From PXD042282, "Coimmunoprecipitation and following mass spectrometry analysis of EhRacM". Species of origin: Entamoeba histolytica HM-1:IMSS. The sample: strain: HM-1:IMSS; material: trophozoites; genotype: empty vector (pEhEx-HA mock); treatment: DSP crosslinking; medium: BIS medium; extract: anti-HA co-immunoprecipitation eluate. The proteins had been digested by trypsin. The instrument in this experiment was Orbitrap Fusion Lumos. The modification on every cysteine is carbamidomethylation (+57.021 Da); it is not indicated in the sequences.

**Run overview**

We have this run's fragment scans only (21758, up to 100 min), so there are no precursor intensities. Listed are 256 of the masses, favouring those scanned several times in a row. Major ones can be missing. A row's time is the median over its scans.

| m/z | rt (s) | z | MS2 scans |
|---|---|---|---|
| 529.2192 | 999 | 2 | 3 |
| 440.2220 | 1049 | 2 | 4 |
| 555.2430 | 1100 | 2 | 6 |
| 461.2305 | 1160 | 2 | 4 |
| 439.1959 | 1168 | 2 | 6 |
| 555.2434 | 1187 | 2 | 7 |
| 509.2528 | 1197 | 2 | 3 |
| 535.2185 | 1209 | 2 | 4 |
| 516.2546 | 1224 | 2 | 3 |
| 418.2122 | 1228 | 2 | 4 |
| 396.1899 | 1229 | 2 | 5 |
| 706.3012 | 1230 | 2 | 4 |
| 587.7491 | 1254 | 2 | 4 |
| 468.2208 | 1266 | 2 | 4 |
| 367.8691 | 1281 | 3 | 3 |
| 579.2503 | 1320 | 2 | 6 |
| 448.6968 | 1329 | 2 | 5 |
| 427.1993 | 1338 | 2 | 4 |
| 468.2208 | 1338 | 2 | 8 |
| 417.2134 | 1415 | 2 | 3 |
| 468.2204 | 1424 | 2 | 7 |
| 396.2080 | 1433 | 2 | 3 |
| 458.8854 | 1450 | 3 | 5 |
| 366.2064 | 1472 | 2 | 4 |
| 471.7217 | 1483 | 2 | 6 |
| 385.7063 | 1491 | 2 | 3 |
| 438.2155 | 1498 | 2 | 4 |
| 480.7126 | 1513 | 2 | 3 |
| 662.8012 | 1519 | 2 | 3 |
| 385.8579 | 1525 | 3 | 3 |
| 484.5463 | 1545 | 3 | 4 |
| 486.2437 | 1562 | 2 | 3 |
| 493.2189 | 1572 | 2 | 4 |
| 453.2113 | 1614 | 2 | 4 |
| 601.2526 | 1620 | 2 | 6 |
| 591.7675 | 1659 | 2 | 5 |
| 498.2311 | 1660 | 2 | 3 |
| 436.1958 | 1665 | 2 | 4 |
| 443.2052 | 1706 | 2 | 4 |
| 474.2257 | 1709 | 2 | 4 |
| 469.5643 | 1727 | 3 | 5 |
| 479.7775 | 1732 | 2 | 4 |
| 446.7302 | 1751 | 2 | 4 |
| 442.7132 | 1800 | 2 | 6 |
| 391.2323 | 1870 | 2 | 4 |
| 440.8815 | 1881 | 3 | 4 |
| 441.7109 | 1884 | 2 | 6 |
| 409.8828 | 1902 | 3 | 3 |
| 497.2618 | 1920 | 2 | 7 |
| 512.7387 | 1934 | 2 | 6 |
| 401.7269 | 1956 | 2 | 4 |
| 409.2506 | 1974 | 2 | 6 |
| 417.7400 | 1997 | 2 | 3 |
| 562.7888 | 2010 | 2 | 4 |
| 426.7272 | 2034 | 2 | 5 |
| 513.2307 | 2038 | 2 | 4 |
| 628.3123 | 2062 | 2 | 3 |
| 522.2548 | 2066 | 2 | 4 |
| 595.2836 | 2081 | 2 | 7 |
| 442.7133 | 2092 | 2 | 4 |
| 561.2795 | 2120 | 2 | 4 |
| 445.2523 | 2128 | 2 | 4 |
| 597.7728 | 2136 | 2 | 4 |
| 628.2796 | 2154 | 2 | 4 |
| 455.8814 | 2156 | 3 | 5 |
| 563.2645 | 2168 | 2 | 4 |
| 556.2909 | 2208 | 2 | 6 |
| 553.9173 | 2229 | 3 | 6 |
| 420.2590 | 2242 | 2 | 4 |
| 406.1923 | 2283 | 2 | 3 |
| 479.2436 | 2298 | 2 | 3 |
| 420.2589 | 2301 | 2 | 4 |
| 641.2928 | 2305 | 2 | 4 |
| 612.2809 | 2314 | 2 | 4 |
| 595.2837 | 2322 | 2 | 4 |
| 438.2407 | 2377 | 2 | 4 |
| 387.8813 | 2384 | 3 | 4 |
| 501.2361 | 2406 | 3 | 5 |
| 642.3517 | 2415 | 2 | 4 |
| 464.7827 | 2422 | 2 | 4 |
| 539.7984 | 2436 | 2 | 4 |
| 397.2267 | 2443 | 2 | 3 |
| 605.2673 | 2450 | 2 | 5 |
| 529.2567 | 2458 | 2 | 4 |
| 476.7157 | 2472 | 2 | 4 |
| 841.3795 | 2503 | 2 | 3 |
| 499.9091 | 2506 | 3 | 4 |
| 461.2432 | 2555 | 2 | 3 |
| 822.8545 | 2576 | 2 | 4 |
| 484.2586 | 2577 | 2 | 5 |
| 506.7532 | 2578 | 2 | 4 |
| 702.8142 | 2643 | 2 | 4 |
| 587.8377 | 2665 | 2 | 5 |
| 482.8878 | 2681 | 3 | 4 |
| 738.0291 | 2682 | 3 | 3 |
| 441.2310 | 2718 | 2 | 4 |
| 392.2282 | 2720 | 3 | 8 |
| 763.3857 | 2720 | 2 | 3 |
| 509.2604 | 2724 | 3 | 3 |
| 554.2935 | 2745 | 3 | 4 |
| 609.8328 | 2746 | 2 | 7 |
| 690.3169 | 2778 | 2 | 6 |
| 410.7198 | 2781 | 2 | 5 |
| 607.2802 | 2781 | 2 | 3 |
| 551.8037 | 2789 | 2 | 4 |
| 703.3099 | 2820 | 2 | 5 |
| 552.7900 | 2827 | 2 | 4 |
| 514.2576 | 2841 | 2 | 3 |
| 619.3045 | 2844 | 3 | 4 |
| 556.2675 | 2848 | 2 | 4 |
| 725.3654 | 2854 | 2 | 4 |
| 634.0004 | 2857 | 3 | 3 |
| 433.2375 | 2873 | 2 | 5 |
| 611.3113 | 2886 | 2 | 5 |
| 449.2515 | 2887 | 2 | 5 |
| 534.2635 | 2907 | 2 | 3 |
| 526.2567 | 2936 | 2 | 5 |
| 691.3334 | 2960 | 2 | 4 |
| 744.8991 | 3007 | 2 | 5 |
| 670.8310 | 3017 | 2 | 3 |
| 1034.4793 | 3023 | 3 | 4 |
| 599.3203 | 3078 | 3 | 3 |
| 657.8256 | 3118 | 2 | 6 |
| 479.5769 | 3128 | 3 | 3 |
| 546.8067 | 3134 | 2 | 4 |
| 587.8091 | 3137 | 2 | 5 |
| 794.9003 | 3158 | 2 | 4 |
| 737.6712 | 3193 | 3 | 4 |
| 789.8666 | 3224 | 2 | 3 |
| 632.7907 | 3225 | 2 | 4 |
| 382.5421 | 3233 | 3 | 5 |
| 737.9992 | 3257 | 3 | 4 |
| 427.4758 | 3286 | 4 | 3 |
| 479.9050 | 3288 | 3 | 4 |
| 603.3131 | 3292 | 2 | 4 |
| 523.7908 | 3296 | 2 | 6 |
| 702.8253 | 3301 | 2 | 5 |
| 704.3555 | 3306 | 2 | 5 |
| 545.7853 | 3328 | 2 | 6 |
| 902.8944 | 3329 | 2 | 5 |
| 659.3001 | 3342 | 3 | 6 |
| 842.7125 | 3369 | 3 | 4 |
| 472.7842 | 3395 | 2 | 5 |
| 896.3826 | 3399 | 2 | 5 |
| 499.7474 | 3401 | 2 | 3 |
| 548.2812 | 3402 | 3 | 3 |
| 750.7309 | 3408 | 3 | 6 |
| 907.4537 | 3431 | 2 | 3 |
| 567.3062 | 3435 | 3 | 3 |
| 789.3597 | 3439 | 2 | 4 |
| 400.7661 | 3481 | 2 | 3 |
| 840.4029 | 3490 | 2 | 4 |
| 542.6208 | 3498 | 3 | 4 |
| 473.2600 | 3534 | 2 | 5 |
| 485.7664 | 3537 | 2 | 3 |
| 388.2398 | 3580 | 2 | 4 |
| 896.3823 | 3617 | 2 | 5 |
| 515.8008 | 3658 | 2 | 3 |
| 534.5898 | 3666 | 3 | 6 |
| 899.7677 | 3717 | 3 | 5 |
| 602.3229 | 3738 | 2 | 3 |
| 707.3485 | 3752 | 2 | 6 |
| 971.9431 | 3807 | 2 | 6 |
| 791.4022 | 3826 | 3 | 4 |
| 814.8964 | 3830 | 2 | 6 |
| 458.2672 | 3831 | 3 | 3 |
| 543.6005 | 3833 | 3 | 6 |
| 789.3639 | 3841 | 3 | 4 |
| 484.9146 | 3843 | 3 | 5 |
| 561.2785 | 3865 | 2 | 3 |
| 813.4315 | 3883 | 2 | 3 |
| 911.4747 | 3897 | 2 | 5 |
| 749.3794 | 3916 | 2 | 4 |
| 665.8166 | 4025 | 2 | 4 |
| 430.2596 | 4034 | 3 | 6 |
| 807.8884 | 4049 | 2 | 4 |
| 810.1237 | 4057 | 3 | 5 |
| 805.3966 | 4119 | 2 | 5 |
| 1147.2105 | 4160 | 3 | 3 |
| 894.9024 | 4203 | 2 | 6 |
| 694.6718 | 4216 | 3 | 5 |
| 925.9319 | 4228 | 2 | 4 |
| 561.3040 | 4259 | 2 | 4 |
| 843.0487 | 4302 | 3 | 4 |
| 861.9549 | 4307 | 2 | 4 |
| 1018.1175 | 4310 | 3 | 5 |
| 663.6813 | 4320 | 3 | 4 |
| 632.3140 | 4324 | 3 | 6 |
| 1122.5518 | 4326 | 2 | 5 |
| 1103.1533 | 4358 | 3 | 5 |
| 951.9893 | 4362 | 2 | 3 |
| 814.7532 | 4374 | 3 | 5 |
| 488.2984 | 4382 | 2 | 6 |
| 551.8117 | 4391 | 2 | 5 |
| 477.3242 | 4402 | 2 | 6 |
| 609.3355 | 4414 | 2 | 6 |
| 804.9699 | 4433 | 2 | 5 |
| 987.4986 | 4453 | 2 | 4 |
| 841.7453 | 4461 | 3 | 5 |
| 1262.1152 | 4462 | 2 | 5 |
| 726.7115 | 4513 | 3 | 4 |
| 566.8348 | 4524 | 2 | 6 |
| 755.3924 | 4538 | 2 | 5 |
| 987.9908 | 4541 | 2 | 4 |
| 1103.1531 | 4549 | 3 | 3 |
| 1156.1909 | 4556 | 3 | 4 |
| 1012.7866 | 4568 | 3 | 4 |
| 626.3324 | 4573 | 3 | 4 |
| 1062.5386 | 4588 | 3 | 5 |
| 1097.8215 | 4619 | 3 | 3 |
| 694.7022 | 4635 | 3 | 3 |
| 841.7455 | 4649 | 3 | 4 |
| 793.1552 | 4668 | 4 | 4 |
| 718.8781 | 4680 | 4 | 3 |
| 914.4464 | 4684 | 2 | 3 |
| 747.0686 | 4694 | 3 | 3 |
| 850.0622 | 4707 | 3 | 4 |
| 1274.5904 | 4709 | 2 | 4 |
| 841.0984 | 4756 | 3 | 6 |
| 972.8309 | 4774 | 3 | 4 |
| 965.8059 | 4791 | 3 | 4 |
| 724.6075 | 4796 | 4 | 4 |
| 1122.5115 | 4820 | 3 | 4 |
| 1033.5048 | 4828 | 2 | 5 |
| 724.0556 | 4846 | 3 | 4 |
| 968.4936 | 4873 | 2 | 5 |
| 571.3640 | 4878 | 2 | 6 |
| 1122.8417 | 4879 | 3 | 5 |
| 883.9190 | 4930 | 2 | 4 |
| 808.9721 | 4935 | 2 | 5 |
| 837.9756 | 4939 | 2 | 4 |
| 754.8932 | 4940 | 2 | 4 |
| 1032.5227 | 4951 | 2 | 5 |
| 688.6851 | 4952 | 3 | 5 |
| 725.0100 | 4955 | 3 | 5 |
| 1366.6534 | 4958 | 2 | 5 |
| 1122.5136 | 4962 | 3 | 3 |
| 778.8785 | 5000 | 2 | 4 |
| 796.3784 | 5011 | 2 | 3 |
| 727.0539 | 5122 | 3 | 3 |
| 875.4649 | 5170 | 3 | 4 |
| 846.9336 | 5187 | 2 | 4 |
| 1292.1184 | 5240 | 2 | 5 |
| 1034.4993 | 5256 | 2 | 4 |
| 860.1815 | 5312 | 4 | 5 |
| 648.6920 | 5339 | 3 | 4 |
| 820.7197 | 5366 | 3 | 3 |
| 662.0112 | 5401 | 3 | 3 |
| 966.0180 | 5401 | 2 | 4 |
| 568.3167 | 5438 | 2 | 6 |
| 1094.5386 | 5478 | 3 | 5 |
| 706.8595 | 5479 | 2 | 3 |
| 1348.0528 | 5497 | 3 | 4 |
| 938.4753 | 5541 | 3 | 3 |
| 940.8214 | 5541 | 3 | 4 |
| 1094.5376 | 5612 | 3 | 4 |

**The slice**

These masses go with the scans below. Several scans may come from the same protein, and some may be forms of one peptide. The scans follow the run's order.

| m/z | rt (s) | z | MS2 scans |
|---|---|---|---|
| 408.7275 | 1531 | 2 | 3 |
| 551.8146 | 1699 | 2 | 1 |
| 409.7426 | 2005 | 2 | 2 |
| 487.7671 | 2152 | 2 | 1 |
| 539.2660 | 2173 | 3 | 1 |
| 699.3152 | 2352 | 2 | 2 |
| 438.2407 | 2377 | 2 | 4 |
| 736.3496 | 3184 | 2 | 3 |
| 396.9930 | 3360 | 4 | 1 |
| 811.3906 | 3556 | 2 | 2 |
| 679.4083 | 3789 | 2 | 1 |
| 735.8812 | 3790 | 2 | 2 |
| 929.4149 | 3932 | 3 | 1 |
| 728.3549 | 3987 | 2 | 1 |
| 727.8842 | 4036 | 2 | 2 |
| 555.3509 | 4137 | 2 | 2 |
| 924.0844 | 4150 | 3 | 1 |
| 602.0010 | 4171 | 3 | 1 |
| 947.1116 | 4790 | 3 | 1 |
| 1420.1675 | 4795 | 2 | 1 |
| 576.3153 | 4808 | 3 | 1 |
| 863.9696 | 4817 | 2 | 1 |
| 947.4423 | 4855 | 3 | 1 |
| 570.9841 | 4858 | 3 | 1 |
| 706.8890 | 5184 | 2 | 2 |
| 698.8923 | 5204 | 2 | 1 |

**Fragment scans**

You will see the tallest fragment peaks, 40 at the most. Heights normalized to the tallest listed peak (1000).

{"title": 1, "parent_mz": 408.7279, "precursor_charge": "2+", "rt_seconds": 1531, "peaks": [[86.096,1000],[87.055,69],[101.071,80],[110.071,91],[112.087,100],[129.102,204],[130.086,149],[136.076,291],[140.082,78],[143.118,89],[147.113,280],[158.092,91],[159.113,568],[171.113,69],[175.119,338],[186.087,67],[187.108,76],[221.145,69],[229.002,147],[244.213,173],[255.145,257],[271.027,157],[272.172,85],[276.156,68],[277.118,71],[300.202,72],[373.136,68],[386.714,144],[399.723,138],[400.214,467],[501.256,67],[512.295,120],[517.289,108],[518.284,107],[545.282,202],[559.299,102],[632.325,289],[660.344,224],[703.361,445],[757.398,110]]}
First choice: IGQIEEK
ID confidence: 0.99
Close rivals: none
From: Acetyl-CoA synthetase, putative (EHI_178960, C4LUV9)
Marked peaks:
147.113 y1
276.156 y2
518.284 y4
703.361 y6
171.113 b2
129.102 y1-H2O
130.086 y1-NH3
501.256 y4-NH3
143.118 a2
399.723 prec-H2O++
400.214 prec-NH3++
86.096 imm. L/I
101.071 imm. Q

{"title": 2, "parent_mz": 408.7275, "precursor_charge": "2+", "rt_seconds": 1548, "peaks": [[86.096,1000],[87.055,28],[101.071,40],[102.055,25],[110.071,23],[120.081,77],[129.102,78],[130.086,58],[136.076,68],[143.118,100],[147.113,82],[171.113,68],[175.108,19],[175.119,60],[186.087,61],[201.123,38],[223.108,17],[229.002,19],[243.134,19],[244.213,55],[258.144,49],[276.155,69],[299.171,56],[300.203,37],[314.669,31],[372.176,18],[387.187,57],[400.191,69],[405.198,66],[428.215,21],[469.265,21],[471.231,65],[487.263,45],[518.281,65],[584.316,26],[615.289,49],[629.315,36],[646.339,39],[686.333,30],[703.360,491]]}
The same precursor as scan 1 and at about the same time. The peaks in common include scan 1's b2, y1, y2, y4 and y6.
First choice: IGQIEEK
ID confidence: 0.99
Close rivals: none
From: Acetyl-CoA synthetase, putative (EHI_178960, C4LUV9)
Marked peaks:
147.113 y1
276.155 y2
405.198 y3
518.281 y4
646.339 y5
703.360 y6
171.113 b2
299.171 b3
129.102 y1-H2O
130.086 y1-NH3
258.144 y2-H2O
387.187 y3-H2O
629.315 y5-NH3
314.669 y5-H2O++
686.333 y6-NH3
143.118 a2
186.087 internal GQ
243.134 internal IE
372.176 internal IEE
428.215 internal GQIE
86.096 imm. L/I
101.071 imm. Q
102.055 imm. E

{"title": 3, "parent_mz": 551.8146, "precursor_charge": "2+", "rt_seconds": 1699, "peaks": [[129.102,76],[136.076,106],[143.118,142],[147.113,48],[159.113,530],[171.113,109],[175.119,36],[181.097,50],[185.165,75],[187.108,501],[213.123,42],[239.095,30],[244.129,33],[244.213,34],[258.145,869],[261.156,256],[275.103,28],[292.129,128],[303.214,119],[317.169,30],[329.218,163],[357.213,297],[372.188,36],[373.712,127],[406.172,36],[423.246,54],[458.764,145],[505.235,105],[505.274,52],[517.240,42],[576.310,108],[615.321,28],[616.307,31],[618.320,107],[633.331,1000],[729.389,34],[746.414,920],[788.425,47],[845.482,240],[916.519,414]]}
First choice: SVAVIGASDRK
ID confidence: 0.99
Close rivals: none
From: Acetyl-CoA synthetase, putative (EHI_178960, C4LUV9)
Marked peaks:
147.113 y1
303.214 y2
505.274 y4
576.310 y5
633.331 y6
317.169 y6++
746.414 y7
373.712 y7++
845.482 y8
423.246 y8++
916.519 y9
458.764 y9++
187.108 b2
258.145 b3
357.213 b4
129.102 y1-H2O
615.321 y6-H2O
616.307 y6-NH3
729.389 y7-NH3
159.113 a2
329.218 a4
143.118 internal VA-CO
171.113 internal VA

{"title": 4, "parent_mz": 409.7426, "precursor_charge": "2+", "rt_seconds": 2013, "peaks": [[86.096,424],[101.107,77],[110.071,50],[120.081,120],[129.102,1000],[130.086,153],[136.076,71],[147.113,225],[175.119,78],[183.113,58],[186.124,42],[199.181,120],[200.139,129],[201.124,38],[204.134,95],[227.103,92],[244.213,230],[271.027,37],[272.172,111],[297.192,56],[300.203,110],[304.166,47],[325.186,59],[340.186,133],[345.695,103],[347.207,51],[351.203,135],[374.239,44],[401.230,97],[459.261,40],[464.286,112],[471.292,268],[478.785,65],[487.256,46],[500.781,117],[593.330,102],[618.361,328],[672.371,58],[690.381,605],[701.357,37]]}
First choice: KPELFGK
ID confidence: 0.99
Close rivals: none
From: Acetyl-CoA synthetase, putative (EHI_178960, C4LUV9)
Marked peaks:
147.113 y1
204.134 y2
351.203 y3
464.286 y4
593.330 y5
690.381 y6
345.695 y6++
672.371 b6
129.102 y1-H2O
130.086 y1-NH3
186.124 y2-H2O
101.107 a1
401.230 prec-NH3++
227.103 internal PE
340.186 internal PEL
487.256 internal PELF
86.096 imm. L/I
120.081 imm. F
Probably mixed in: AKFPGGIK, charge 2, m/z 409.25; its peaks: b2 200.139, b3 347.207, y4 374.239, y5 471.292, y6 618.361

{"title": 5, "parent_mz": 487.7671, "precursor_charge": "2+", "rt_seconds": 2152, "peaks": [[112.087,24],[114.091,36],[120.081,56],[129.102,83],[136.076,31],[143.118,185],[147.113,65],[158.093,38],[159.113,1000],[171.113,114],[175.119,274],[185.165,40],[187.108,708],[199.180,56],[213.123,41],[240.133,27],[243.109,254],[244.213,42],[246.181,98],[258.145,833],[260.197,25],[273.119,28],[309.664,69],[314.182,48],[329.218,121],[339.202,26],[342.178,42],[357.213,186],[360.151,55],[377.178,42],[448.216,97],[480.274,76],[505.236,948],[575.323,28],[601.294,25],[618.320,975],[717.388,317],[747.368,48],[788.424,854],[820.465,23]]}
Compared with scan 3, the neutral mass is about 128.10 Da lighter. The peaks in common include scan 3's b2, b3 and b4. Shifted by that mass: that scan's y2 to 175.119 (y1 here), y4 to 377.178 (y3 here), y5 to 448.216 (y4 here), y6 to 505.236 (y5 here), y7 to 618.320 (y6 here).
First choice: SVAVIGASDR
ID confidence: 0.99
Close rivals: none
From: Acetyl-CoA synthetase, putative (EHI_178960, C4LUV9)
Marked peaks:
175.119 y1
377.178 y3
448.216 y4
505.236 y5
618.320 y6
309.664 y6++
717.388 y7
788.424 y8
187.108 b2
258.145 b3
357.213 b4
158.093 y1-NH3
273.119 y2-NH3
360.151 y3-NH3
601.294 y6-NH3
240.133 b3-H2O
339.202 b4-H2O
159.113 a2
329.218 a4
143.118 internal VA-CO
171.113 internal VA
112.087 imm. R-NH3

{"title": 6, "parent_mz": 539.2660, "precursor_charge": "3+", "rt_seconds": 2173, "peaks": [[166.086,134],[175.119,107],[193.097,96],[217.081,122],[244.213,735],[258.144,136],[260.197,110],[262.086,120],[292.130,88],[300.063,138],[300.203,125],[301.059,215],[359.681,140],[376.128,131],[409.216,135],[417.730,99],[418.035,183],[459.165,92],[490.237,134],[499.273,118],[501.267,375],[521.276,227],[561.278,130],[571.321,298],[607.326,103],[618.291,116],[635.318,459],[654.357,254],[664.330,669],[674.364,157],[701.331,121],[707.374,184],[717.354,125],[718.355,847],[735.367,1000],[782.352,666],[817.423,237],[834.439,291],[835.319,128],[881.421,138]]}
First choice: KESVGYAVM(+15.99)NNM(+15.99)IK
ID confidence: 0.99
Close rivals: none
From: Acetyl-CoA synthetase, putative (EHI_178960, C4LUV9)
Marked peaks:
260.197 y2
521.276 y4
635.318 y5
782.352 y6
881.421 y7
258.144 b2
501.267 b5
664.330 b6
735.367 b7
834.439 b8
571.321 y5-CH4SO
618.291 y5-NH3
718.355 y6-CH4SO
817.423 y7-CH4SO
717.354 b7-H2O
707.374 a7
217.081 internal ES
262.086 internal M(+15.99)N
292.130 internal GYA
376.128 internal M(+15.99)NN

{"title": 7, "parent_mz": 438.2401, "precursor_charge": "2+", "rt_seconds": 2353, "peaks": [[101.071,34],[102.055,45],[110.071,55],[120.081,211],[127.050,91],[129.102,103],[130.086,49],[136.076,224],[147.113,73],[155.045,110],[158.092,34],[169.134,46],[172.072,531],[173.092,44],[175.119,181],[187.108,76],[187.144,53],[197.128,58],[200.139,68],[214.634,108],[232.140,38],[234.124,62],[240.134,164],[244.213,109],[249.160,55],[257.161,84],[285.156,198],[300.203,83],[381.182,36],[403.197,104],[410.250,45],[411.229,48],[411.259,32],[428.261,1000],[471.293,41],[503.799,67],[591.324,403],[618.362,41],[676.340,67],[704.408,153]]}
First choice: GNLYPVGR
ID confidence: 0.99
Close rivals: none
From: Acetyl-CoA synthetase, putative (EHI_178960, C4LUV9)
Marked peaks:
175.119 y1
232.140 y2
428.261 y4
214.634 y4++
591.324 y5
704.408 y6
172.072 b2
285.156 b3
158.092 y1-NH3
410.250 y4-H2O
155.045 b2-NH3
257.161 a3
169.134 internal PV-CO
197.128 internal PV
136.076 imm. Y

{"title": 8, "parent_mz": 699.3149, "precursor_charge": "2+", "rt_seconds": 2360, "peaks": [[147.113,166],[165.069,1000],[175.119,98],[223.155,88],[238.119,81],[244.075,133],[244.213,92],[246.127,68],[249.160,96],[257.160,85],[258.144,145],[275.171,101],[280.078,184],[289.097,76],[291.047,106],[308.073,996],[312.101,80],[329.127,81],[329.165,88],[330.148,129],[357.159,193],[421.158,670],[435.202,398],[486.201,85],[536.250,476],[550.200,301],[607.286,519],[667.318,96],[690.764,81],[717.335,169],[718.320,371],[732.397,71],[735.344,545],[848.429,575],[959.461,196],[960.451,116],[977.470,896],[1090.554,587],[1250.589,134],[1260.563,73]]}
First choice: M(+15.99)CIEIQATCQK
ID confidence: 0.99
Close rivals: none
From: Acetyl-CoA synthetase, putative (EHI_178960, C4LUV9)
Marked peaks:
147.113 y1
275.171 y2
435.202 y3
536.250 y4
607.286 y5
735.344 y6
848.429 y7
977.470 y8
1090.554 y9
1250.589 y10
308.073 b2
421.158 b3
550.200 b4
257.160 y2-H2O
258.144 y2-NH3
717.335 y6-H2O
718.320 y6-NH3
959.461 y8-H2O
960.451 y8-NH3
244.075 b2-CH4SO
357.159 b3-CH4SO
486.201 b4-CH4SO
280.078 a2
667.318 prec-CH4SO++
289.097 internal CQ

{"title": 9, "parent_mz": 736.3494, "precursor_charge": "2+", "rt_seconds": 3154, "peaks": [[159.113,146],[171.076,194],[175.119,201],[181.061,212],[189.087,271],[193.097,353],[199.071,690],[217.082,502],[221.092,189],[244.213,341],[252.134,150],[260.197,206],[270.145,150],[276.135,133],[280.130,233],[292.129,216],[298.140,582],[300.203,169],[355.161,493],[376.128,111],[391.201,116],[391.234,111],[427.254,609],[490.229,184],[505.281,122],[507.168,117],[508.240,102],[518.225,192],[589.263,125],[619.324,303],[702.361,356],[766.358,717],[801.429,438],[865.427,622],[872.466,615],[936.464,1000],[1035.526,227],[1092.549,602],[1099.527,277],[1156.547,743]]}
First choice: ESVGYAVM(+15.99)NNMIK
ID confidence: 0.99
Close rivals: none
From: Acetyl-CoA synthetase, putative (EHI_178960, C4LUV9)
Marked peaks:
260.197 y2
391.234 y3
505.281 y4
619.324 y5
766.358 y6
865.427 y7
936.464 y8
1099.527 y9
1156.547 y10
217.082 b2
702.361 y6-CH4SO
801.429 y7-CH4SO
872.466 y8-CH4SO
1035.526 y9-CH4SO
1092.549 y10-CH4SO
199.071 b2-H2O
298.140 b3-H2O
355.161 b4-H2O
518.225 b5-H2O
589.263 b6-H2O
189.087 a2
193.097 internal GY-CO
221.092 internal GY
292.129 internal GYA
376.128 internal M(+15.99)NN
507.168 internal M(+15.99)NNM

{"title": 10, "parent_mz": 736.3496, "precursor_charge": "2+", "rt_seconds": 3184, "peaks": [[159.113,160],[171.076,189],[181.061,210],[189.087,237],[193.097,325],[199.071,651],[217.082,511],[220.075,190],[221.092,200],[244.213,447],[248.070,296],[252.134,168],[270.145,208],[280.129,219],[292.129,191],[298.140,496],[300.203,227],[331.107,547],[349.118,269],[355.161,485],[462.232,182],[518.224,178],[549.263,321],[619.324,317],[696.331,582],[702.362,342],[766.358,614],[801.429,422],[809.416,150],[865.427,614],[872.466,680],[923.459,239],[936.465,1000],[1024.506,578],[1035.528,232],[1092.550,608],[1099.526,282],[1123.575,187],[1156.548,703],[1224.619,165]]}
Same precursor as scan 9. Recurring here: that scan's b2, y5, y6, y7, y8, y9 and y10.
First choice: ESVGYAVM(+15.99)NNMIK
ID confidence: 0.90
Close rivals: ESVGYAVMNNM(+15.99)IK (0.05)
From: Acetyl-CoA synthetase, putative (EHI_178960, C4LUV9)
Marked peaks (first sequence):
619.324 y5
766.358 y6
865.427 y7
936.465 y8
1099.526 y9
1156.548 y10
217.082 b2
702.362 y6-CH4SO
801.429 y7-CH4SO
872.466 y8-CH4SO
1035.528 y9-CH4SO
1092.550 y10-CH4SO
199.071 b2-H2O
298.140 b3-H2O
355.161 b4-H2O
518.224 b5-H2O
189.087 a2
193.097 internal GY-CO
221.092 internal GY
292.129 internal GYA

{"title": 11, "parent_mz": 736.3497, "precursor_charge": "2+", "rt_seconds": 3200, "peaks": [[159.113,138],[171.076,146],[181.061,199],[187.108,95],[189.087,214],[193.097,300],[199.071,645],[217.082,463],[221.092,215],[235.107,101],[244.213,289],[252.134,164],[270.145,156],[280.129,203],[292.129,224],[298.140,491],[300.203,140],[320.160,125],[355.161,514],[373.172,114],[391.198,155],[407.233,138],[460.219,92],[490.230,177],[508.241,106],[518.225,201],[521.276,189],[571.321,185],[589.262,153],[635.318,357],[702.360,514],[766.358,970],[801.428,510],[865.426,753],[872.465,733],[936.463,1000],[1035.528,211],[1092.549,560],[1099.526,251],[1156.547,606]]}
The same precursor as scan 10 and at about the same time. A modification may sit on another residue here, which would move the fragments between the two sites. Shared peaks include that scan's b2, y6, y7, y8, y9 and y10.
First choice: ESVGYAVMNNM(+15.99)IK
ID confidence: 0.99
Close rivals: none
From: Acetyl-CoA synthetase, putative (EHI_178960, C4LUV9)
Marked peaks:
407.233 y3
521.276 y4
635.318 y5
766.358 y6
865.426 y7
936.463 y8
1099.526 y9
1156.547 y10
217.082 b2
373.172 b4
571.321 y5-CH4SO
702.360 y6-CH4SO
801.428 y7-CH4SO
872.465 y8-CH4SO
460.219 y8-NH3++
1035.528 y9-CH4SO
1092.549 y10-CH4SO
199.071 b2-H2O
298.140 b3-H2O
355.161 b4-H2O
518.225 b5-H2O
589.262 b6-H2O
189.087 a2
159.113 internal SV-CO
187.108 internal SV
193.097 internal GY-CO
221.092 internal GY
235.107 internal YA
292.129 internal GYA
320.160 internal VGY
391.198 internal VGYA

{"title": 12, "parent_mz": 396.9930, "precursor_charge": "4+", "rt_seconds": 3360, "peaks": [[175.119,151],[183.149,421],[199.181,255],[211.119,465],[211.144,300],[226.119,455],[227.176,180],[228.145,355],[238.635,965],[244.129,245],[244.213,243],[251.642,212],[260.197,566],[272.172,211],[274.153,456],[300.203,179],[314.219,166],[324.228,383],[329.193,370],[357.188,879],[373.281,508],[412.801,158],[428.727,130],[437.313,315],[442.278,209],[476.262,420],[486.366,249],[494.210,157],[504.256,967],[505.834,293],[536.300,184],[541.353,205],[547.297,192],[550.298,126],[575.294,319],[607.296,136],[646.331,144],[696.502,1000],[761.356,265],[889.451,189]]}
First choice: AREFAADKPIILLK
ID confidence: 0.99
Close rivals: none
From: Acetyl-CoA synthetase, putative (EHI_178960, C4LUV9)
Marked peaks:
260.197 y2
373.281 y3
486.366 y4
696.502 y6
412.801 y7++
505.834 y9++
541.353 y10++
228.145 b2
357.188 b3
504.256 b4
575.294 b5
646.331 b6
761.356 b7
889.451 b8
550.298 b10++
211.119 b2-NH3
329.193 a3
476.262 a4
547.297 a5
183.149 internal PI-CO
199.181 internal II-CO
211.144 internal PI
227.176 internal II
244.129 internal DK
324.228 internal PII
437.313 internal PIIL

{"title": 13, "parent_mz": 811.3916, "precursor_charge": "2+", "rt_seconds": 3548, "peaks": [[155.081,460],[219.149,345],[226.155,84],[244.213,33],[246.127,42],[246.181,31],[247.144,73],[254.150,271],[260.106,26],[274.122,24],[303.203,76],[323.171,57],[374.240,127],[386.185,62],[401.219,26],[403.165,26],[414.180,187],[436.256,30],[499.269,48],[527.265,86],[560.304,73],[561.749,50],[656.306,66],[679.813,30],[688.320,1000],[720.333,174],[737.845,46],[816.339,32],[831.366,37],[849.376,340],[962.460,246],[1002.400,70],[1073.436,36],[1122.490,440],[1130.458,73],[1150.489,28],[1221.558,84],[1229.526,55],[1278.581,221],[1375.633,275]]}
First choice: FVPGVCIECGEAGVK
ID confidence: 0.99
Close rivals: none
From: Acetyl-CoA synthetase, putative (EHI_178960, C4LUV9)
Marked peaks:
246.181 y2
303.203 y3
374.240 y4
560.304 y6
720.333 y7
849.376 y8
962.460 y9
1122.490 y10
561.749 y10++
1221.558 y11
1278.581 y12
1375.633 y13
688.320 y13++
247.144 b2
401.219 b4
831.366 y8-H2O
679.813 y13-NH3++
219.149 a2
155.081 internal PG
246.127 internal CI-CO
254.150 internal VPG
260.106 internal VC
274.122 internal CI
403.165 internal CIE
414.180 internal PGVC
527.265 internal PGVCI
656.306 internal PGVCIE

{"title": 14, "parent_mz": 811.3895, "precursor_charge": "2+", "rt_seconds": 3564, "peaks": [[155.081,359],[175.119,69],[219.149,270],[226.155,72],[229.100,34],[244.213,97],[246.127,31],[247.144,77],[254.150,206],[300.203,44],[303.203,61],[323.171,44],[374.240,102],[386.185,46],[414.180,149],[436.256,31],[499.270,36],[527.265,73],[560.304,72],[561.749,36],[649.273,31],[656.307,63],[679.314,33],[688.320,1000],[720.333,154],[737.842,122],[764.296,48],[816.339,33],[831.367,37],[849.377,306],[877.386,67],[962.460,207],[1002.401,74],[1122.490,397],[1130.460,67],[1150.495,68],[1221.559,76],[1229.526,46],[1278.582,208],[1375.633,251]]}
The same precursor as scan 13 and at about the same time. Recurring here: that scan's y8, y9, y10, y10++, y11, y12, y13 and y13++.
First choice: FVPGVCIECGEAGVK
ID confidence: 0.99
Close rivals: none
From: Acetyl-CoA synthetase, putative (EHI_178960, C4LUV9)
Marked peaks:
303.203 y3
374.240 y4
560.304 y6
720.333 y7
849.377 y8
962.460 y9
1122.490 y10
561.749 y10++
1221.559 y11
1278.582 y12
1375.633 y13
688.320 y13++
247.144 b2
831.367 y8-H2O
679.314 y13-H2O++
219.149 a2
155.081 internal PG
254.150 internal VPG
414.180 internal PGVC
527.265 internal PGVCI
656.307 internal PGVCIE

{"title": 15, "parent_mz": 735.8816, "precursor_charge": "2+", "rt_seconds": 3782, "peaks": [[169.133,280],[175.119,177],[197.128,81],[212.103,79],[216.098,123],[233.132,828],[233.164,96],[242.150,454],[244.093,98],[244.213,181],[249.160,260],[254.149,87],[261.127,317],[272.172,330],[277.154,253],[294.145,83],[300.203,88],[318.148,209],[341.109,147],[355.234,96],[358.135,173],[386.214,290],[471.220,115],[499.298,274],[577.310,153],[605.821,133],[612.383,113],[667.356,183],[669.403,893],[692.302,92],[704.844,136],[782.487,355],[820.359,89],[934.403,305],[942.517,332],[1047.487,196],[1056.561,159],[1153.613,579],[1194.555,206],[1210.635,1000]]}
First choice: M(+15.99)IGPNCLGIINPR
ID confidence: 0.99
Close rivals: none
From: Acetyl-CoA synthetase, putative (EHI_178960, C4LUV9)
Marked peaks:
175.119 y1
272.172 y2
386.214 y3
499.298 y4
612.383 y5
669.403 y6
782.487 y7
942.517 y8
1056.561 y9
1153.613 y10
577.310 y10++
1210.635 y11
605.821 y11++
261.127 b2
318.148 b3
197.128 b2-CH4SO
254.149 b3-CH4SO
233.132 a2
212.103 internal PN
Probably mixed in: LYFLNQEECVR, charge 2, m/z 735.86; its peaks: b2 277.154, y5 692.302, y6 820.359, y7 934.403, y8 1047.487, y9 1194.555

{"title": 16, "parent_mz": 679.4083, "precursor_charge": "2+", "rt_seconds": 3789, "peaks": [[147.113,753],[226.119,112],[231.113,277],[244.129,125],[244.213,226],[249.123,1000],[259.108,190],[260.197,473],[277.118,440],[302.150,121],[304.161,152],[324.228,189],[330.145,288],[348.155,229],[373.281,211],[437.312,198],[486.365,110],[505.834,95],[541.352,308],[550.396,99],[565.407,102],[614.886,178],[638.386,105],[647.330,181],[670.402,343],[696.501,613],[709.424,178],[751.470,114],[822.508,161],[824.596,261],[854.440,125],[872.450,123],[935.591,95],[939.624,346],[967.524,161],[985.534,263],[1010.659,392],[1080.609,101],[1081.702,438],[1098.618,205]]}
Relative to scan 12, the neutral mass is about 227.14 Da lighter. Recurring here: scan 12's y2, y3, y4, y6, y9++ and y10++. Shifted by that mass: that scan's b4 to 277.118 (b2 here), b5 to 348.155 (b3 here).
First choice: EFAADKPIILLK
ID confidence: 0.99
Close rivals: none
From: Acetyl-CoA synthetase, putative (EHI_178960, C4LUV9)
Marked peaks:
147.113 y1
260.197 y2
373.281 y3
486.365 y4
696.501 y6
824.596 y7
939.624 y8
1010.659 y9
505.834 y9++
1081.702 y10
541.352 y10++
614.886 y11++
277.118 b2
348.155 b3
872.450 b8
985.534 b9
1098.618 b10
259.108 b2-H2O
330.145 b3-H2O
854.440 b8-H2O
967.524 b9-H2O
1080.609 b10-H2O
249.123 a2
670.402 prec-H2O++
244.129 internal DK
324.228 internal PII
437.312 internal PIIL
550.396 internal PIILL

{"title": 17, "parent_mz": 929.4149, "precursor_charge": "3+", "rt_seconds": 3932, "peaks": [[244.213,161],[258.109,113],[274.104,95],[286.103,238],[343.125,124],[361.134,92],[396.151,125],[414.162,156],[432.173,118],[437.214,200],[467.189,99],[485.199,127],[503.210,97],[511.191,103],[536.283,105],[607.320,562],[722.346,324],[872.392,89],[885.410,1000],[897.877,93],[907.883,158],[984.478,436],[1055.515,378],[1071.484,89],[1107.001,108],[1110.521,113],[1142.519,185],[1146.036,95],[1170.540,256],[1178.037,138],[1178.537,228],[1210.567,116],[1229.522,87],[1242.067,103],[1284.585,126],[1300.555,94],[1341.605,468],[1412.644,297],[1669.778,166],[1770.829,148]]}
First choice: SSEGAAAAM(+15.99)SHTGSLAGNDAVYDAVFDR
ID confidence: 0.99
Close rivals: none
From: Acetyl-CoA synthetase, putative (EHI_178960, C4LUV9)
Marked peaks:
437.214 y3
536.283 y4
607.320 y5
722.346 y6
885.410 y7
984.478 y8
1055.515 y9
1170.540 y10
1284.585 y11
1341.605 y12
1412.644 y13
1669.778 y16
1770.829 y17
1071.484 y20++
1107.001 y21++
1142.519 y22++
1178.037 y23++
1242.067 y25++
361.134 b4
432.173 b5
503.210 b6
1110.521 y22-CH4SO++
1146.036 y23-CH4SO++
286.103 b3-H2O
343.125 b4-H2O
414.162 b5-H2O
485.199 b6-H2O
258.109 internal EGA
274.104 internal SEG
1178.537 y23++ 13C

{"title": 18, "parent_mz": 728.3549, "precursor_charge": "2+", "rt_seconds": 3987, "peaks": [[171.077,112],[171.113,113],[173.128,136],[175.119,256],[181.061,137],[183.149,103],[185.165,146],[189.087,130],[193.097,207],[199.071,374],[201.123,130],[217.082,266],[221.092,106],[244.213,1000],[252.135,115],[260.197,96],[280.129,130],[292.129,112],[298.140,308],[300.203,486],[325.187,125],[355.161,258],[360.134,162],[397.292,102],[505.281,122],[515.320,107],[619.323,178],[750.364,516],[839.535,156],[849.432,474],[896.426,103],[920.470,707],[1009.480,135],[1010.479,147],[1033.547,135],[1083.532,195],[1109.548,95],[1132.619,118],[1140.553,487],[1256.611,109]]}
Relative to scan 9, the neutral mass is about 15.99 Da lighter. Shared peaks include that scan's b2, y2, y4 and y5. Moved by the same mass: that scan's y6 to 750.364, y7 to 849.432, y8 to 920.470, y9 to 1083.532, y10 to 1140.553.
First choice: ESVGYAVMNNMIK
ID confidence: 0.99
Close rivals: none
From: Acetyl-CoA synthetase, putative (EHI_178960, C4LUV9)
Marked peaks:
260.197 y2
505.281 y4
619.323 y5
750.364 y6
849.432 y7
920.470 y8
1083.532 y9
1140.553 y10
217.082 b2
199.071 b2-H2O
298.140 b3-H2O
355.161 b4-H2O
189.087 a2
171.113 internal AV
193.097 internal GY-CO
221.092 internal GY
292.129 internal GYA
360.134 internal MNN
Probably mixed in: NPIVFSFHPSALK, charge 2, m/z 728.90; its peaks: b3 325.187, y5 515.320, y9 1033.547, y10 1132.619

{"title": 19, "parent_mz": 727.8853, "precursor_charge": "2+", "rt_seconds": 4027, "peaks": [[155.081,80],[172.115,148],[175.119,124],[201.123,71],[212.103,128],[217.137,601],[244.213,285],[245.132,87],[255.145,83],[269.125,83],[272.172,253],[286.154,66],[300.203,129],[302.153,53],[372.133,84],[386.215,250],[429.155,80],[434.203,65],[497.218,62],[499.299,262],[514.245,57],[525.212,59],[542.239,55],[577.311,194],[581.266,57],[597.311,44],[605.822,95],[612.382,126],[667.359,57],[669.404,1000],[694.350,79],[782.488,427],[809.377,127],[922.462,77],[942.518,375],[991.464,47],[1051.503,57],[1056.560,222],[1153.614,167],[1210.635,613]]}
Relative to scan 15, this peptide measures about 15.99 Da lighter. Shared peaks include scan 15's y6, y7, y8, y9, y10, y10++, y11 and y11++. Shifted by that mass: that scan's b2 to 245.132, b3 to 302.153.
First choice: MIGPNCLGIINPR
ID confidence: 0.99
Close rivals: none
From: Acetyl-CoA synthetase, putative (EHI_178960, C4LUV9)
Marked peaks:
175.119 y1
272.172 y2
386.215 y3
499.299 y4
612.382 y5
669.404 y6
782.488 y7
942.518 y8
1056.560 y9
1153.614 y10
577.311 y10++
1210.635 y11
605.822 y11++
245.132 b2
302.153 b3
255.145 y2-NH3
597.311 y11-NH3++
217.137 a2
155.081 internal GP
212.103 internal PN
269.125 internal GPN
372.133 internal PNC
429.155 internal GPNC
542.239 internal PNCLG

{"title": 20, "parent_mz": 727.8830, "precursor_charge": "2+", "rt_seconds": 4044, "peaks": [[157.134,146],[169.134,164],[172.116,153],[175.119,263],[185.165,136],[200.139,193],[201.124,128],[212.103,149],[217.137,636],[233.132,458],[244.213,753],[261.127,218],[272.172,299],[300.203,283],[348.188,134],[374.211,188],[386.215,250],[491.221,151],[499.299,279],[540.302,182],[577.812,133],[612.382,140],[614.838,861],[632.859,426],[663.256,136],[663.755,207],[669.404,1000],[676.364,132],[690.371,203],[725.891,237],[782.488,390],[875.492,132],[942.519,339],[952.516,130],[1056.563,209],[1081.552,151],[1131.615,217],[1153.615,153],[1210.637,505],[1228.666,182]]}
The same precursor as scan 19 and at about the same time. Shared peaks include scan 19's y4, y5, y6, y7, y8, y9, y10 and y11.
First choice: MIGPNCLGIINPR
ID confidence: 0.99
Close rivals: none
From: Acetyl-CoA synthetase, putative (EHI_178960, C4LUV9)
Marked peaks:
175.119 y1
272.172 y2
386.215 y3
499.299 y4
612.382 y5
669.404 y6
782.488 y7
942.519 y8
1056.563 y9
1153.615 y10
1210.637 y11
217.137 a2
212.103 internal PN

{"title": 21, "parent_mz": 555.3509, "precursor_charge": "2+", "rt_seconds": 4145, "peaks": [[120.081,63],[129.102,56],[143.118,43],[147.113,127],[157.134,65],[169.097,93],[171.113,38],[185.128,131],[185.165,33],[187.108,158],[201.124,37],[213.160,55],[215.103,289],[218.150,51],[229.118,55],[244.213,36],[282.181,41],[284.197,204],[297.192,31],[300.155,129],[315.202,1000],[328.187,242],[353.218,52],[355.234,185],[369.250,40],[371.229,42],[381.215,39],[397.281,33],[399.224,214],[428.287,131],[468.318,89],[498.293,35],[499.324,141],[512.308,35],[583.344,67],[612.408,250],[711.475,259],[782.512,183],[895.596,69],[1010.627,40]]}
First choice: VDLAVIAIPAK
ID confidence: 0.99
Close rivals: none
From: Acetyl-CoA synthetase, putative (EHI_178960, C4LUV9)
Marked peaks:
147.113 y1
218.150 y2
315.202 y3
428.287 y4
499.324 y5
612.408 y6
711.475 y7
782.512 y8
895.596 y9
1010.627 y10
215.103 b2
328.187 b3
399.224 b4
498.293 b5
129.102 y1-H2O
201.124 y2-NH3
297.192 y3-H2O
381.215 b4-H2O
187.108 a2
371.229 a4
143.118 internal AV-CO
157.134 internal LA-CO
169.097 internal PA
171.113 internal AV
185.128 internal LA
185.165 internal VI-CO
213.160 internal VI
229.118 internal DL
282.181 internal AIP
284.197 internal LAV
300.155 internal DLA
353.218 internal AIPA
355.234 internal AVIA
397.281 internal LAVI

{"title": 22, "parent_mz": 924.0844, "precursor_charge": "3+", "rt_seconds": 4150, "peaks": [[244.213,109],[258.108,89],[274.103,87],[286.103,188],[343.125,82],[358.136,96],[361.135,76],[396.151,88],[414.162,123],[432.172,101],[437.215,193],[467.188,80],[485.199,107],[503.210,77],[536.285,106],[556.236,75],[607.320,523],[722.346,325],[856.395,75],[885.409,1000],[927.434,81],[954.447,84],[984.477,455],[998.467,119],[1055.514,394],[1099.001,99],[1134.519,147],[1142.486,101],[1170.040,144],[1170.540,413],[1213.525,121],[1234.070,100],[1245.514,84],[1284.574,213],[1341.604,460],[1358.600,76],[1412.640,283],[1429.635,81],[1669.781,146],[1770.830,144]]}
Relative to scan 17, the neutral mass is about 15.99 Da lighter. Recurring here: scan 17's y8, y9, y10, y11, y12, y13, y16 and y17. Shifted by that mass, divided by the ion's charge: scan 17's y21++ to 1099.001, y22++ to 1134.519, y23++ to 1170.040, y25++ to 1234.070.
First choice: SSEGAAAAMSHTGSLAGNDAVYDAVFDR
ID confidence: 0.99
Close rivals: none
From: Acetyl-CoA synthetase, putative (EHI_178960, C4LUV9)
Marked peaks:
437.215 y3
536.285 y4
607.320 y5
722.346 y6
885.409 y7
984.477 y8
1055.514 y9
1170.540 y10
1284.574 y11
1341.604 y12
1412.640 y13
1669.781 y16
1770.830 y17
954.447 y18++
1099.001 y21++
1134.519 y22++
1170.040 y23++
1234.070 y25++
361.135 b4
432.172 b5
503.210 b6
1245.514 b14
1358.600 b15
1429.635 b16
286.103 b3-H2O
343.125 b4-H2O
414.162 b5-H2O
485.199 b6-H2O
556.236 b7-H2O
258.108 internal EGA
274.103 internal SEG
358.136 internal AGND

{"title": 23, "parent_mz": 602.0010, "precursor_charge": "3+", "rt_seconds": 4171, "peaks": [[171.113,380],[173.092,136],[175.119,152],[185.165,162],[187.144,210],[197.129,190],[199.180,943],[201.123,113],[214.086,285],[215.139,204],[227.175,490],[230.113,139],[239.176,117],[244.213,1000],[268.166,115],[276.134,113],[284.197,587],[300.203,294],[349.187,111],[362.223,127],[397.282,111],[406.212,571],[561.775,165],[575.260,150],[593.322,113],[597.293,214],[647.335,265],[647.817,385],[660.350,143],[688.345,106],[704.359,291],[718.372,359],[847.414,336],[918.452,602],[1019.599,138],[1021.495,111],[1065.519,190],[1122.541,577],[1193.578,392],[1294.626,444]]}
First choice: GLIIITAGFAEAGEEGKK
ID confidence: 0.99
Close rivals: none
From: Acetyl-CoA synthetase, putative (EHI_178960, C4LUV9)
Marked peaks:
647.335 y6
718.372 y7
847.414 y8
918.452 y9
1065.519 y10
1122.541 y11
561.775 y11++
1193.578 y12
597.293 y12++
1294.626 y13
647.817 y13++
704.359 y14++
171.113 b2
284.197 b3
397.282 b4
173.092 internal TA
187.144 internal IT-CO
197.129 internal IT-H2O
199.180 internal LI-CO
215.139 internal IT
227.175 internal LI
230.113 internal TAG
276.134 internal AGF

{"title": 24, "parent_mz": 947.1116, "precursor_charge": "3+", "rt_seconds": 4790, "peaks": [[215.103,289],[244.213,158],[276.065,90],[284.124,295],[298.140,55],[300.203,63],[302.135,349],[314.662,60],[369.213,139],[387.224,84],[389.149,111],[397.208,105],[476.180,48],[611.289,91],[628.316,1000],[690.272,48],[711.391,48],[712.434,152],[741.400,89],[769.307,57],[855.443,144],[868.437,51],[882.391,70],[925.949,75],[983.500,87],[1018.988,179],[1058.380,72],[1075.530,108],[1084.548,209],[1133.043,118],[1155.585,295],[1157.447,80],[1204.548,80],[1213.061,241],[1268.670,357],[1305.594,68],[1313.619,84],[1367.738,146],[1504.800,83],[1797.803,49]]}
First choice: VDSICDLWDCAHVLATQNIPQNNR
ID confidence: 0.99
Close rivals: none
From: Acetyl-CoA synthetase, putative (EHI_178960, C4LUV9)
Marked peaks:
628.316 y5
314.662 y5++
741.400 y6
855.443 y7
983.500 y8
1084.548 y9
1155.585 y10
1268.670 y11
1367.738 y12
1504.800 y13
868.437 y15++
925.949 y16++
1018.988 y17++
1075.530 y18++
1133.043 y19++
1213.061 y20++
215.103 b2
302.135 b3
690.272 b6
611.289 y5-NH3
1204.548 y20-NH3++
284.124 b3-H2O
397.208 b4-H2O
276.065 internal CD
389.149 internal ICD
476.180 internal DSIC

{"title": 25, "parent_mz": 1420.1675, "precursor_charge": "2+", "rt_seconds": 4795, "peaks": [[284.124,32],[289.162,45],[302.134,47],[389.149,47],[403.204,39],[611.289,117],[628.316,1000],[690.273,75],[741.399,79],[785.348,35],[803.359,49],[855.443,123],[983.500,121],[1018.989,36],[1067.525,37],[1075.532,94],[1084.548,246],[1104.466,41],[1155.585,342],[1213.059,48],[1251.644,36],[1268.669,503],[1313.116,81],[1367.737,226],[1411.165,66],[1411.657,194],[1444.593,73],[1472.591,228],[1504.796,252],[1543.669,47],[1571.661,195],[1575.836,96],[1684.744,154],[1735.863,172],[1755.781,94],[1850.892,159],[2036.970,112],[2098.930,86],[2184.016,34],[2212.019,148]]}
The same neutral mass as scan 24, in a different charge state and at about the same time. Shared peaks include scan 24's y9, y10, y11, y12, y13, y17++, y18++ and y20++.
First choice: VDSICDLWDCAHVLATQNIPQNNR
ID confidence: 0.99
Close rivals: none
From: Acetyl-CoA synthetase, putative (EHI_178960, C4LUV9)
Marked peaks:
289.162 y2
403.204 y3
628.316 y5
741.399 y6
855.443 y7
983.500 y8
1084.548 y9
1155.585 y10
1268.669 y11
1367.737 y12
1504.796 y13
1575.836 y14
1735.863 y15
1850.892 y16
2036.970 y17
1018.989 y17++
1075.532 y18++
1213.059 y20++
1313.116 y22++
302.134 b3
690.273 b6
803.359 b7
1104.466 b9
1472.591 b12
1571.661 b13
1684.744 b14
1755.781 b15
2098.930 b18
2212.019 b19
611.289 y5-NH3
1067.525 y9-NH3
1251.644 y11-NH3
284.124 b3-H2O
785.348 b7-H2O
1444.593 a12
1543.669 a13
2184.016 a19
1411.165 prec-H2O++
1411.657 prec-NH3++
389.149 internal ICD

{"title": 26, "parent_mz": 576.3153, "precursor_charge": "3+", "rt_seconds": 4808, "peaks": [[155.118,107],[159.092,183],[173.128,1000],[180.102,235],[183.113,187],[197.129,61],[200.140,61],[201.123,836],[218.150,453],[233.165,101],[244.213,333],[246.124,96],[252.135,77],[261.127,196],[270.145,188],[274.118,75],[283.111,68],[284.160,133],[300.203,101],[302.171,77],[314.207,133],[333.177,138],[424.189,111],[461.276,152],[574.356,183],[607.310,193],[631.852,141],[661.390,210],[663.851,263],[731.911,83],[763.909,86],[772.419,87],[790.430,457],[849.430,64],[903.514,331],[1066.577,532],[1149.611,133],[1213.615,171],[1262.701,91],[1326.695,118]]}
First choice: VTSILM(+15.99)YIESIKDAK
ID confidence: 0.99
Close rivals: none
From: Acetyl-CoA synthetase, putative (EHI_178960, C4LUV9)
Marked peaks:
218.150 y2
333.177 y3
461.276 y4
574.356 y5
661.390 y6
790.430 y7
903.514 y8
1066.577 y9
1213.615 y10
607.310 y10++
1326.695 y11
663.851 y11++
763.909 y13++
201.123 b2
200.140 y2-H2O
772.419 y7-H2O
1149.611 y10-CH4SO
1262.701 y11-CH4SO
631.852 y11-CH4SO++
731.911 y13-CH4SO++
183.113 b2-H2O
270.145 b3-H2O
173.128 a2
261.127 internal LM(+15.99)
284.160 internal TSI-H2O
302.171 internal TSI
314.207 internal SIL
424.189 internal LM(+15.99)Y

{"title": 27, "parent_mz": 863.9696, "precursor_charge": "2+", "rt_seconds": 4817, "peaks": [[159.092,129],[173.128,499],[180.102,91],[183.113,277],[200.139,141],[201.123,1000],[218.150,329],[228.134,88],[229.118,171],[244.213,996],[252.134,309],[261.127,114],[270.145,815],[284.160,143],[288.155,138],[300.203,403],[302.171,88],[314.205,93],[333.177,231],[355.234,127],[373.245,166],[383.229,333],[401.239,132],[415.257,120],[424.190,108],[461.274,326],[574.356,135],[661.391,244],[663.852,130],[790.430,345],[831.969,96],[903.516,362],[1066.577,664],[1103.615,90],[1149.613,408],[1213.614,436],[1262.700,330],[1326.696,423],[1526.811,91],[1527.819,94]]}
Same neutral mass as scan 26, at another charge and at about the same time. The peaks in common include scan 26's y5, y6, y7, y8, y9, y10, y11 and y11++.
First choice: VTSILM(+15.99)YIESIKDAK
ID confidence: 0.99
Close rivals: none
From: Acetyl-CoA synthetase, putative (EHI_178960, C4LUV9)
Marked peaks:
218.150 y2
333.177 y3
461.274 y4
574.356 y5
661.391 y6
790.430 y7
903.516 y8
1066.577 y9
1213.614 y10
1326.696 y11
663.852 y11++
1526.811 y13
201.123 b2
288.155 b3
401.239 b4
200.139 y2-H2O
1149.613 y10-CH4SO
1262.700 y11-CH4SO
183.113 b2-H2O
270.145 b3-H2O
383.229 b4-H2O
173.128 a2
373.245 a4
831.969 prec-CH4SO++
261.127 internal LM(+15.99)
284.160 internal TSI-H2O
302.171 internal TSI
415.257 internal TSIL
424.190 internal LM(+15.99)Y
1527.819 y13 13C

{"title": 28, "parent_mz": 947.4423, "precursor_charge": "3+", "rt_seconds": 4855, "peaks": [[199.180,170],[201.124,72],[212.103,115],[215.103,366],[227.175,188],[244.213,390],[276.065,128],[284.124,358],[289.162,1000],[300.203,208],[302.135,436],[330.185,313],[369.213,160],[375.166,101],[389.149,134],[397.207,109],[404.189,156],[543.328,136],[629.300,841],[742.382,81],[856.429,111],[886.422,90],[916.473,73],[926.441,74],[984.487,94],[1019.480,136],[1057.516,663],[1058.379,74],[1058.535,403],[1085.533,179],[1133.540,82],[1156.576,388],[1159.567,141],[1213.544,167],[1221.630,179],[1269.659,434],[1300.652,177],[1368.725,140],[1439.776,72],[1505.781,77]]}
Compared with scan 25, this peptide measures about 0.98 Da heavier. Recurring here: that scan's b3 and y2. Moved by the same mass: scan 25's y3 to 404.189, y5 to 629.300, y6 to 742.382, y7 to 856.429, y8 to 984.487.
First choice: VDSICDLWDCAHVLATQNIPQN(+0.98)NR
ID confidence: 0.95
Close rivals: none
From: Acetyl-CoA synthetase, putative (EHI_178960, C4LUV9)
Marked peaks:
289.162 y2
404.189 y3
629.300 y5
742.382 y6
856.429 y7
984.487 y8
1085.533 y9
1156.576 y10
1269.659 y11
1368.725 y12
1505.781 y13
926.441 y16++
1019.480 y17++
1133.540 y19++
1213.544 y20++
215.103 b2
302.135 b3
284.124 b3-H2O
397.207 b4-H2O
201.124 internal SI
276.065 internal CD
389.149 internal ICD

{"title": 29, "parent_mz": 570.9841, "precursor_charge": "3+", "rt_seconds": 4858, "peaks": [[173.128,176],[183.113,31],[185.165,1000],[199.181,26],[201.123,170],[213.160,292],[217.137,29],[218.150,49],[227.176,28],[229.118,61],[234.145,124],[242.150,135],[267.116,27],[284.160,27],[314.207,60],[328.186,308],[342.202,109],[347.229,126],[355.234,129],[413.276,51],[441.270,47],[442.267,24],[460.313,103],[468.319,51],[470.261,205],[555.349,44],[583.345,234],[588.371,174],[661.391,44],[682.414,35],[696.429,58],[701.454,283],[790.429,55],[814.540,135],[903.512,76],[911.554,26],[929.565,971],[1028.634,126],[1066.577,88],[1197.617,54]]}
Compared with scan 26, the neutral mass is about 15.99 Da lighter. Recurring here: scan 26's b2, y2, y6, y7, y8 and y9. Moved by the same mass: scan 26's y10 to 1197.617.
First choice: VTSILMYIESIKDAK
ID confidence: 0.90
Close rivals: none
From: Acetyl-CoA synthetase, putative (EHI_178960, C4LUV9)
Marked peaks:
218.150 y2
661.391 y6
790.429 y7
903.512 y8
1066.577 y9
1197.617 y10
201.123 b2
183.113 b2-H2O
173.128 a2
Probably mixed in: LVDLIQIISK, charge 2, m/z 571.36; its peaks: b2 213.160, y2 234.145, b3 328.186, y3 347.229, b4 441.270, y4 460.313, y5 588.371, b6 682.414, y6 701.454, y7 814.540, y8 929.565, y9 1028.634

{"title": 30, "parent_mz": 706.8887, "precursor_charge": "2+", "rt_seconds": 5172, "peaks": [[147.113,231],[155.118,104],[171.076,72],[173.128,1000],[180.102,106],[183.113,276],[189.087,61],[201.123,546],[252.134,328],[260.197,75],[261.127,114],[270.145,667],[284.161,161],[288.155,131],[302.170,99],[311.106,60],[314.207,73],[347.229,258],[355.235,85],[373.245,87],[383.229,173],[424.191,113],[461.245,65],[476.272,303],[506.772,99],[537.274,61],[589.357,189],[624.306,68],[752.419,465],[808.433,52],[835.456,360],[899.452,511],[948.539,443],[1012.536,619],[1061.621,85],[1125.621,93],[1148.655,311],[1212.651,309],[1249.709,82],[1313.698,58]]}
Against scan 26, the neutral mass is about 314.16 Da lighter. Recurring here: that scan's b2. Shifted by that mass: scan 26's y4 to 147.113 (y1 here), y5 to 260.197 (y2 here), y6 to 347.229 (y3 here), y7 to 476.272 (y4 here), y8 to 589.357 (y5 here).
First choice: VTSILM(+15.99)YIESIK
ID confidence: 0.99
Close rivals: none
From: Acetyl-CoA synthetase, putative (EHI_178960, C4LUV9)
Marked peaks:
147.113 y1
260.197 y2
347.229 y3
476.272 y4
589.357 y5
752.419 y6
899.452 y7
1012.536 y8
506.772 y8++
1125.621 y9
1212.651 y10
1313.698 y11
201.123 b2
288.155 b3
835.456 y7-CH4SO
948.539 y8-CH4SO
1061.621 y9-CH4SO
1148.655 y10-CH4SO
1249.709 y11-CH4SO
183.113 b2-H2O
270.145 b3-H2O
383.229 b4-H2O
173.128 a2
171.076 internal TS-H2O
189.087 internal TS
261.127 internal LM(+15.99)
284.161 internal TSI-H2O
302.170 internal TSI
311.106 internal M(+15.99)Y
314.207 internal SIL
424.191 internal LM(+15.99)Y
461.245 internal SILM(+15.99)
537.274 internal ILM(+15.99)Y

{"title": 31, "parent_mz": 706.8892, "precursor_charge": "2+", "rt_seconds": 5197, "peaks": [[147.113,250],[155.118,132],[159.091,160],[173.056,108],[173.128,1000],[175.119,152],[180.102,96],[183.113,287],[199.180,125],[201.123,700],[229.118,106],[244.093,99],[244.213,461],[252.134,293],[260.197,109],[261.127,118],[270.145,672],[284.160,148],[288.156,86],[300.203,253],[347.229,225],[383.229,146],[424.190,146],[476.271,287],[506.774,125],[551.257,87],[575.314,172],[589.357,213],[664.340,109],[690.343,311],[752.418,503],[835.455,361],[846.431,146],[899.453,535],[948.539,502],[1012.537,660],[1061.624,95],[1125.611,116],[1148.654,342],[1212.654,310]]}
The same precursor as scan 30 and at about the same time. Shared peaks include scan 30's y3, y4, y5, y6, y7, y8, y8++ and y10.
First choice: VTSILM(+15.99)YIESIK
ID confidence: 0.99
Close rivals: none
From: Acetyl-CoA synthetase, putative (EHI_178960, C4LUV9)
Marked peaks:
147.113 y1
260.197 y2
347.229 y3
476.271 y4
589.357 y5
752.418 y6
899.453 y7
1012.537 y8
506.774 y8++
1212.654 y10
201.123 b2
288.156 b3
835.455 y7-CH4SO
948.539 y8-CH4SO
1061.624 y9-CH4SO
1148.654 y10-CH4SO
183.113 b2-H2O
270.145 b3-H2O
383.229 b4-H2O
173.128 a2
261.127 internal LM(+15.99)
424.190 internal LM(+15.99)Y

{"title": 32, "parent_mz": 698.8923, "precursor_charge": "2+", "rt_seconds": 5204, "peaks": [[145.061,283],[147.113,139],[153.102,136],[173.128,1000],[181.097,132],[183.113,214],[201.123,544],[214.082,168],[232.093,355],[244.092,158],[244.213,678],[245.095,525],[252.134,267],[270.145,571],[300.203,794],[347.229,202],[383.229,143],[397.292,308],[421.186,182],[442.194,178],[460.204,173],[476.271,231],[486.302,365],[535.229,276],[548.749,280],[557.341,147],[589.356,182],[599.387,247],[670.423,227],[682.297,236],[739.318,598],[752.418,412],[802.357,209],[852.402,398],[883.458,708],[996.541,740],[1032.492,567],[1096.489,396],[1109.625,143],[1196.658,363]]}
Compared with scan 30, the neutral mass is about 15.99 Da lighter. The peaks in common include scan 30's b2, y1, y3, y4, y5 and y6. Moved by the same mass: scan 30's y7 to 883.458, y8 to 996.541, y9 to 1109.625, y10 to 1196.658.
First choice: VTSILMYIESIK
ID confidence: 0.99
Close rivals: none
From: Acetyl-CoA synthetase, putative (EHI_178960, C4LUV9)
Marked peaks:
147.113 y1
347.229 y3
476.271 y4
589.356 y5
752.418 y6
883.458 y7
996.541 y8
1109.625 y9
1196.658 y10
201.123 b2
183.113 b2-H2O
270.145 b3-H2O
383.229 b4-H2O
173.128 a2

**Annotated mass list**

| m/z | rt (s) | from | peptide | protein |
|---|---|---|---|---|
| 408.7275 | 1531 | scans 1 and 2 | IGQIEEK | Acetyl-CoA synthetase, putative (C4LUV9) |
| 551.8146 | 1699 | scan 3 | SVAVIGASDRK | Acetyl-CoA synthetase, putative (C4LUV9) |
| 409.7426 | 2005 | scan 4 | KPELFGK | Acetyl-CoA synthetase, putative (C4LUV9) |
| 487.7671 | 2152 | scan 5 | SVAVIGASDR | Acetyl-CoA synthetase, putative (C4LUV9) |
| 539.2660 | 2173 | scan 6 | KESVGYAVM(+15.99)NNM(+15.99)IK | Acetyl-CoA synthetase, putative (C4LUV9) |
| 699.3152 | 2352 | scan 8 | M(+15.99)CIEIQATCQK | Acetyl-CoA synthetase, putative (C4LUV9) |
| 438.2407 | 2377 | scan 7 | GNLYPVGR | Acetyl-CoA synthetase, putative (C4LUV9) |
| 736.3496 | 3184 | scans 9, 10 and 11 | ESVGYAVMNNM(+15.99)IK | Acetyl-CoA synthetase, putative (C4LUV9) |
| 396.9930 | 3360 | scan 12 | AREFAADKPIILLK | Acetyl-CoA synthetase, putative (C4LUV9) |
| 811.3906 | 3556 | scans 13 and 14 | FVPGVCIECGEAGVK | Acetyl-CoA synthetase, putative (C4LUV9) |
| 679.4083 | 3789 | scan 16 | EFAADKPIILLK | Acetyl-CoA synthetase, putative (C4LUV9) |
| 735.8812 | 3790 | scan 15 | M(+15.99)IGPNCLGIINPR | Acetyl-CoA synthetase, putative (C4LUV9) |
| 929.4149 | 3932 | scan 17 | SSEGAAAAM(+15.99)SHTGSLAGNDAVYDAVFDR | Acetyl-CoA synthetase, putative (C4LUV9) |
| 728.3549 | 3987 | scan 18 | ESVGYAVMNNMIK | Acetyl-CoA synthetase, putative (C4LUV9) |
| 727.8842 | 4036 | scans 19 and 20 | MIGPNCLGIINPR | Acetyl-CoA synthetase, putative (C4LUV9) |
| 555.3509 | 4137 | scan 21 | VDLAVIAIPAK | Acetyl-CoA synthetase, putative (C4LUV9) |
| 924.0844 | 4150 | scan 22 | SSEGAAAAMSHTGSLAGNDAVYDAVFDR | Acetyl-CoA synthetase, putative (C4LUV9) |
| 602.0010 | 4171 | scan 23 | GLIIITAGFAEAGEEGKK | Acetyl-CoA synthetase, putative (C4LUV9) |
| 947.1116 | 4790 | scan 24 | VDSICDLWDCAHVLATQNIPQNNR | Acetyl-CoA synthetase, putative (C4LUV9) |
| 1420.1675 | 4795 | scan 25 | VDSICDLWDCAHVLATQNIPQNNR | Acetyl-CoA synthetase, putative (C4LUV9) |
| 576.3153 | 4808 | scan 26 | VTSILM(+15.99)YIESIKDAK | Acetyl-CoA synthetase, putative (C4LUV9) |
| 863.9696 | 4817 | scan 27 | VTSILM(+15.99)YIESIKDAK | Acetyl-CoA synthetase, putative (C4LUV9) |
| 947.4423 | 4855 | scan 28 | VDSICDLWDCAHVLATQNIPQN(+0.98)NR | Acetyl-CoA synthetase, putative (C4LUV9) |
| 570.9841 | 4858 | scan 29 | VTSILMYIESIKDAK | Acetyl-CoA synthetase, putative (C4LUV9) |
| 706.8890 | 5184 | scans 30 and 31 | VTSILM(+15.99)YIESIK | Acetyl-CoA synthetase, putative (C4LUV9) |
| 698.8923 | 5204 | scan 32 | VTSILMYIESIK | Acetyl-CoA synthetase, putative (C4LUV9) |

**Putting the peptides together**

- Scans 1, 2, 3, 4, 5, 6, 7, 8, 9, 10, 11, 12, 13, 14, 15, 16, 17, 18, 19, 20, 21, 22, 23, 24, 25, 26, 27, 28, 29, 30, 31 and 32: 18 peptides of Acetyl-CoA synthetase, putative (EHI_178960, C4LUV9). These scans cover residues 11-34, 39-53, 59-120, 125-137, 205-219, 225-238, 242-269 and 275-298 of its 713 residues.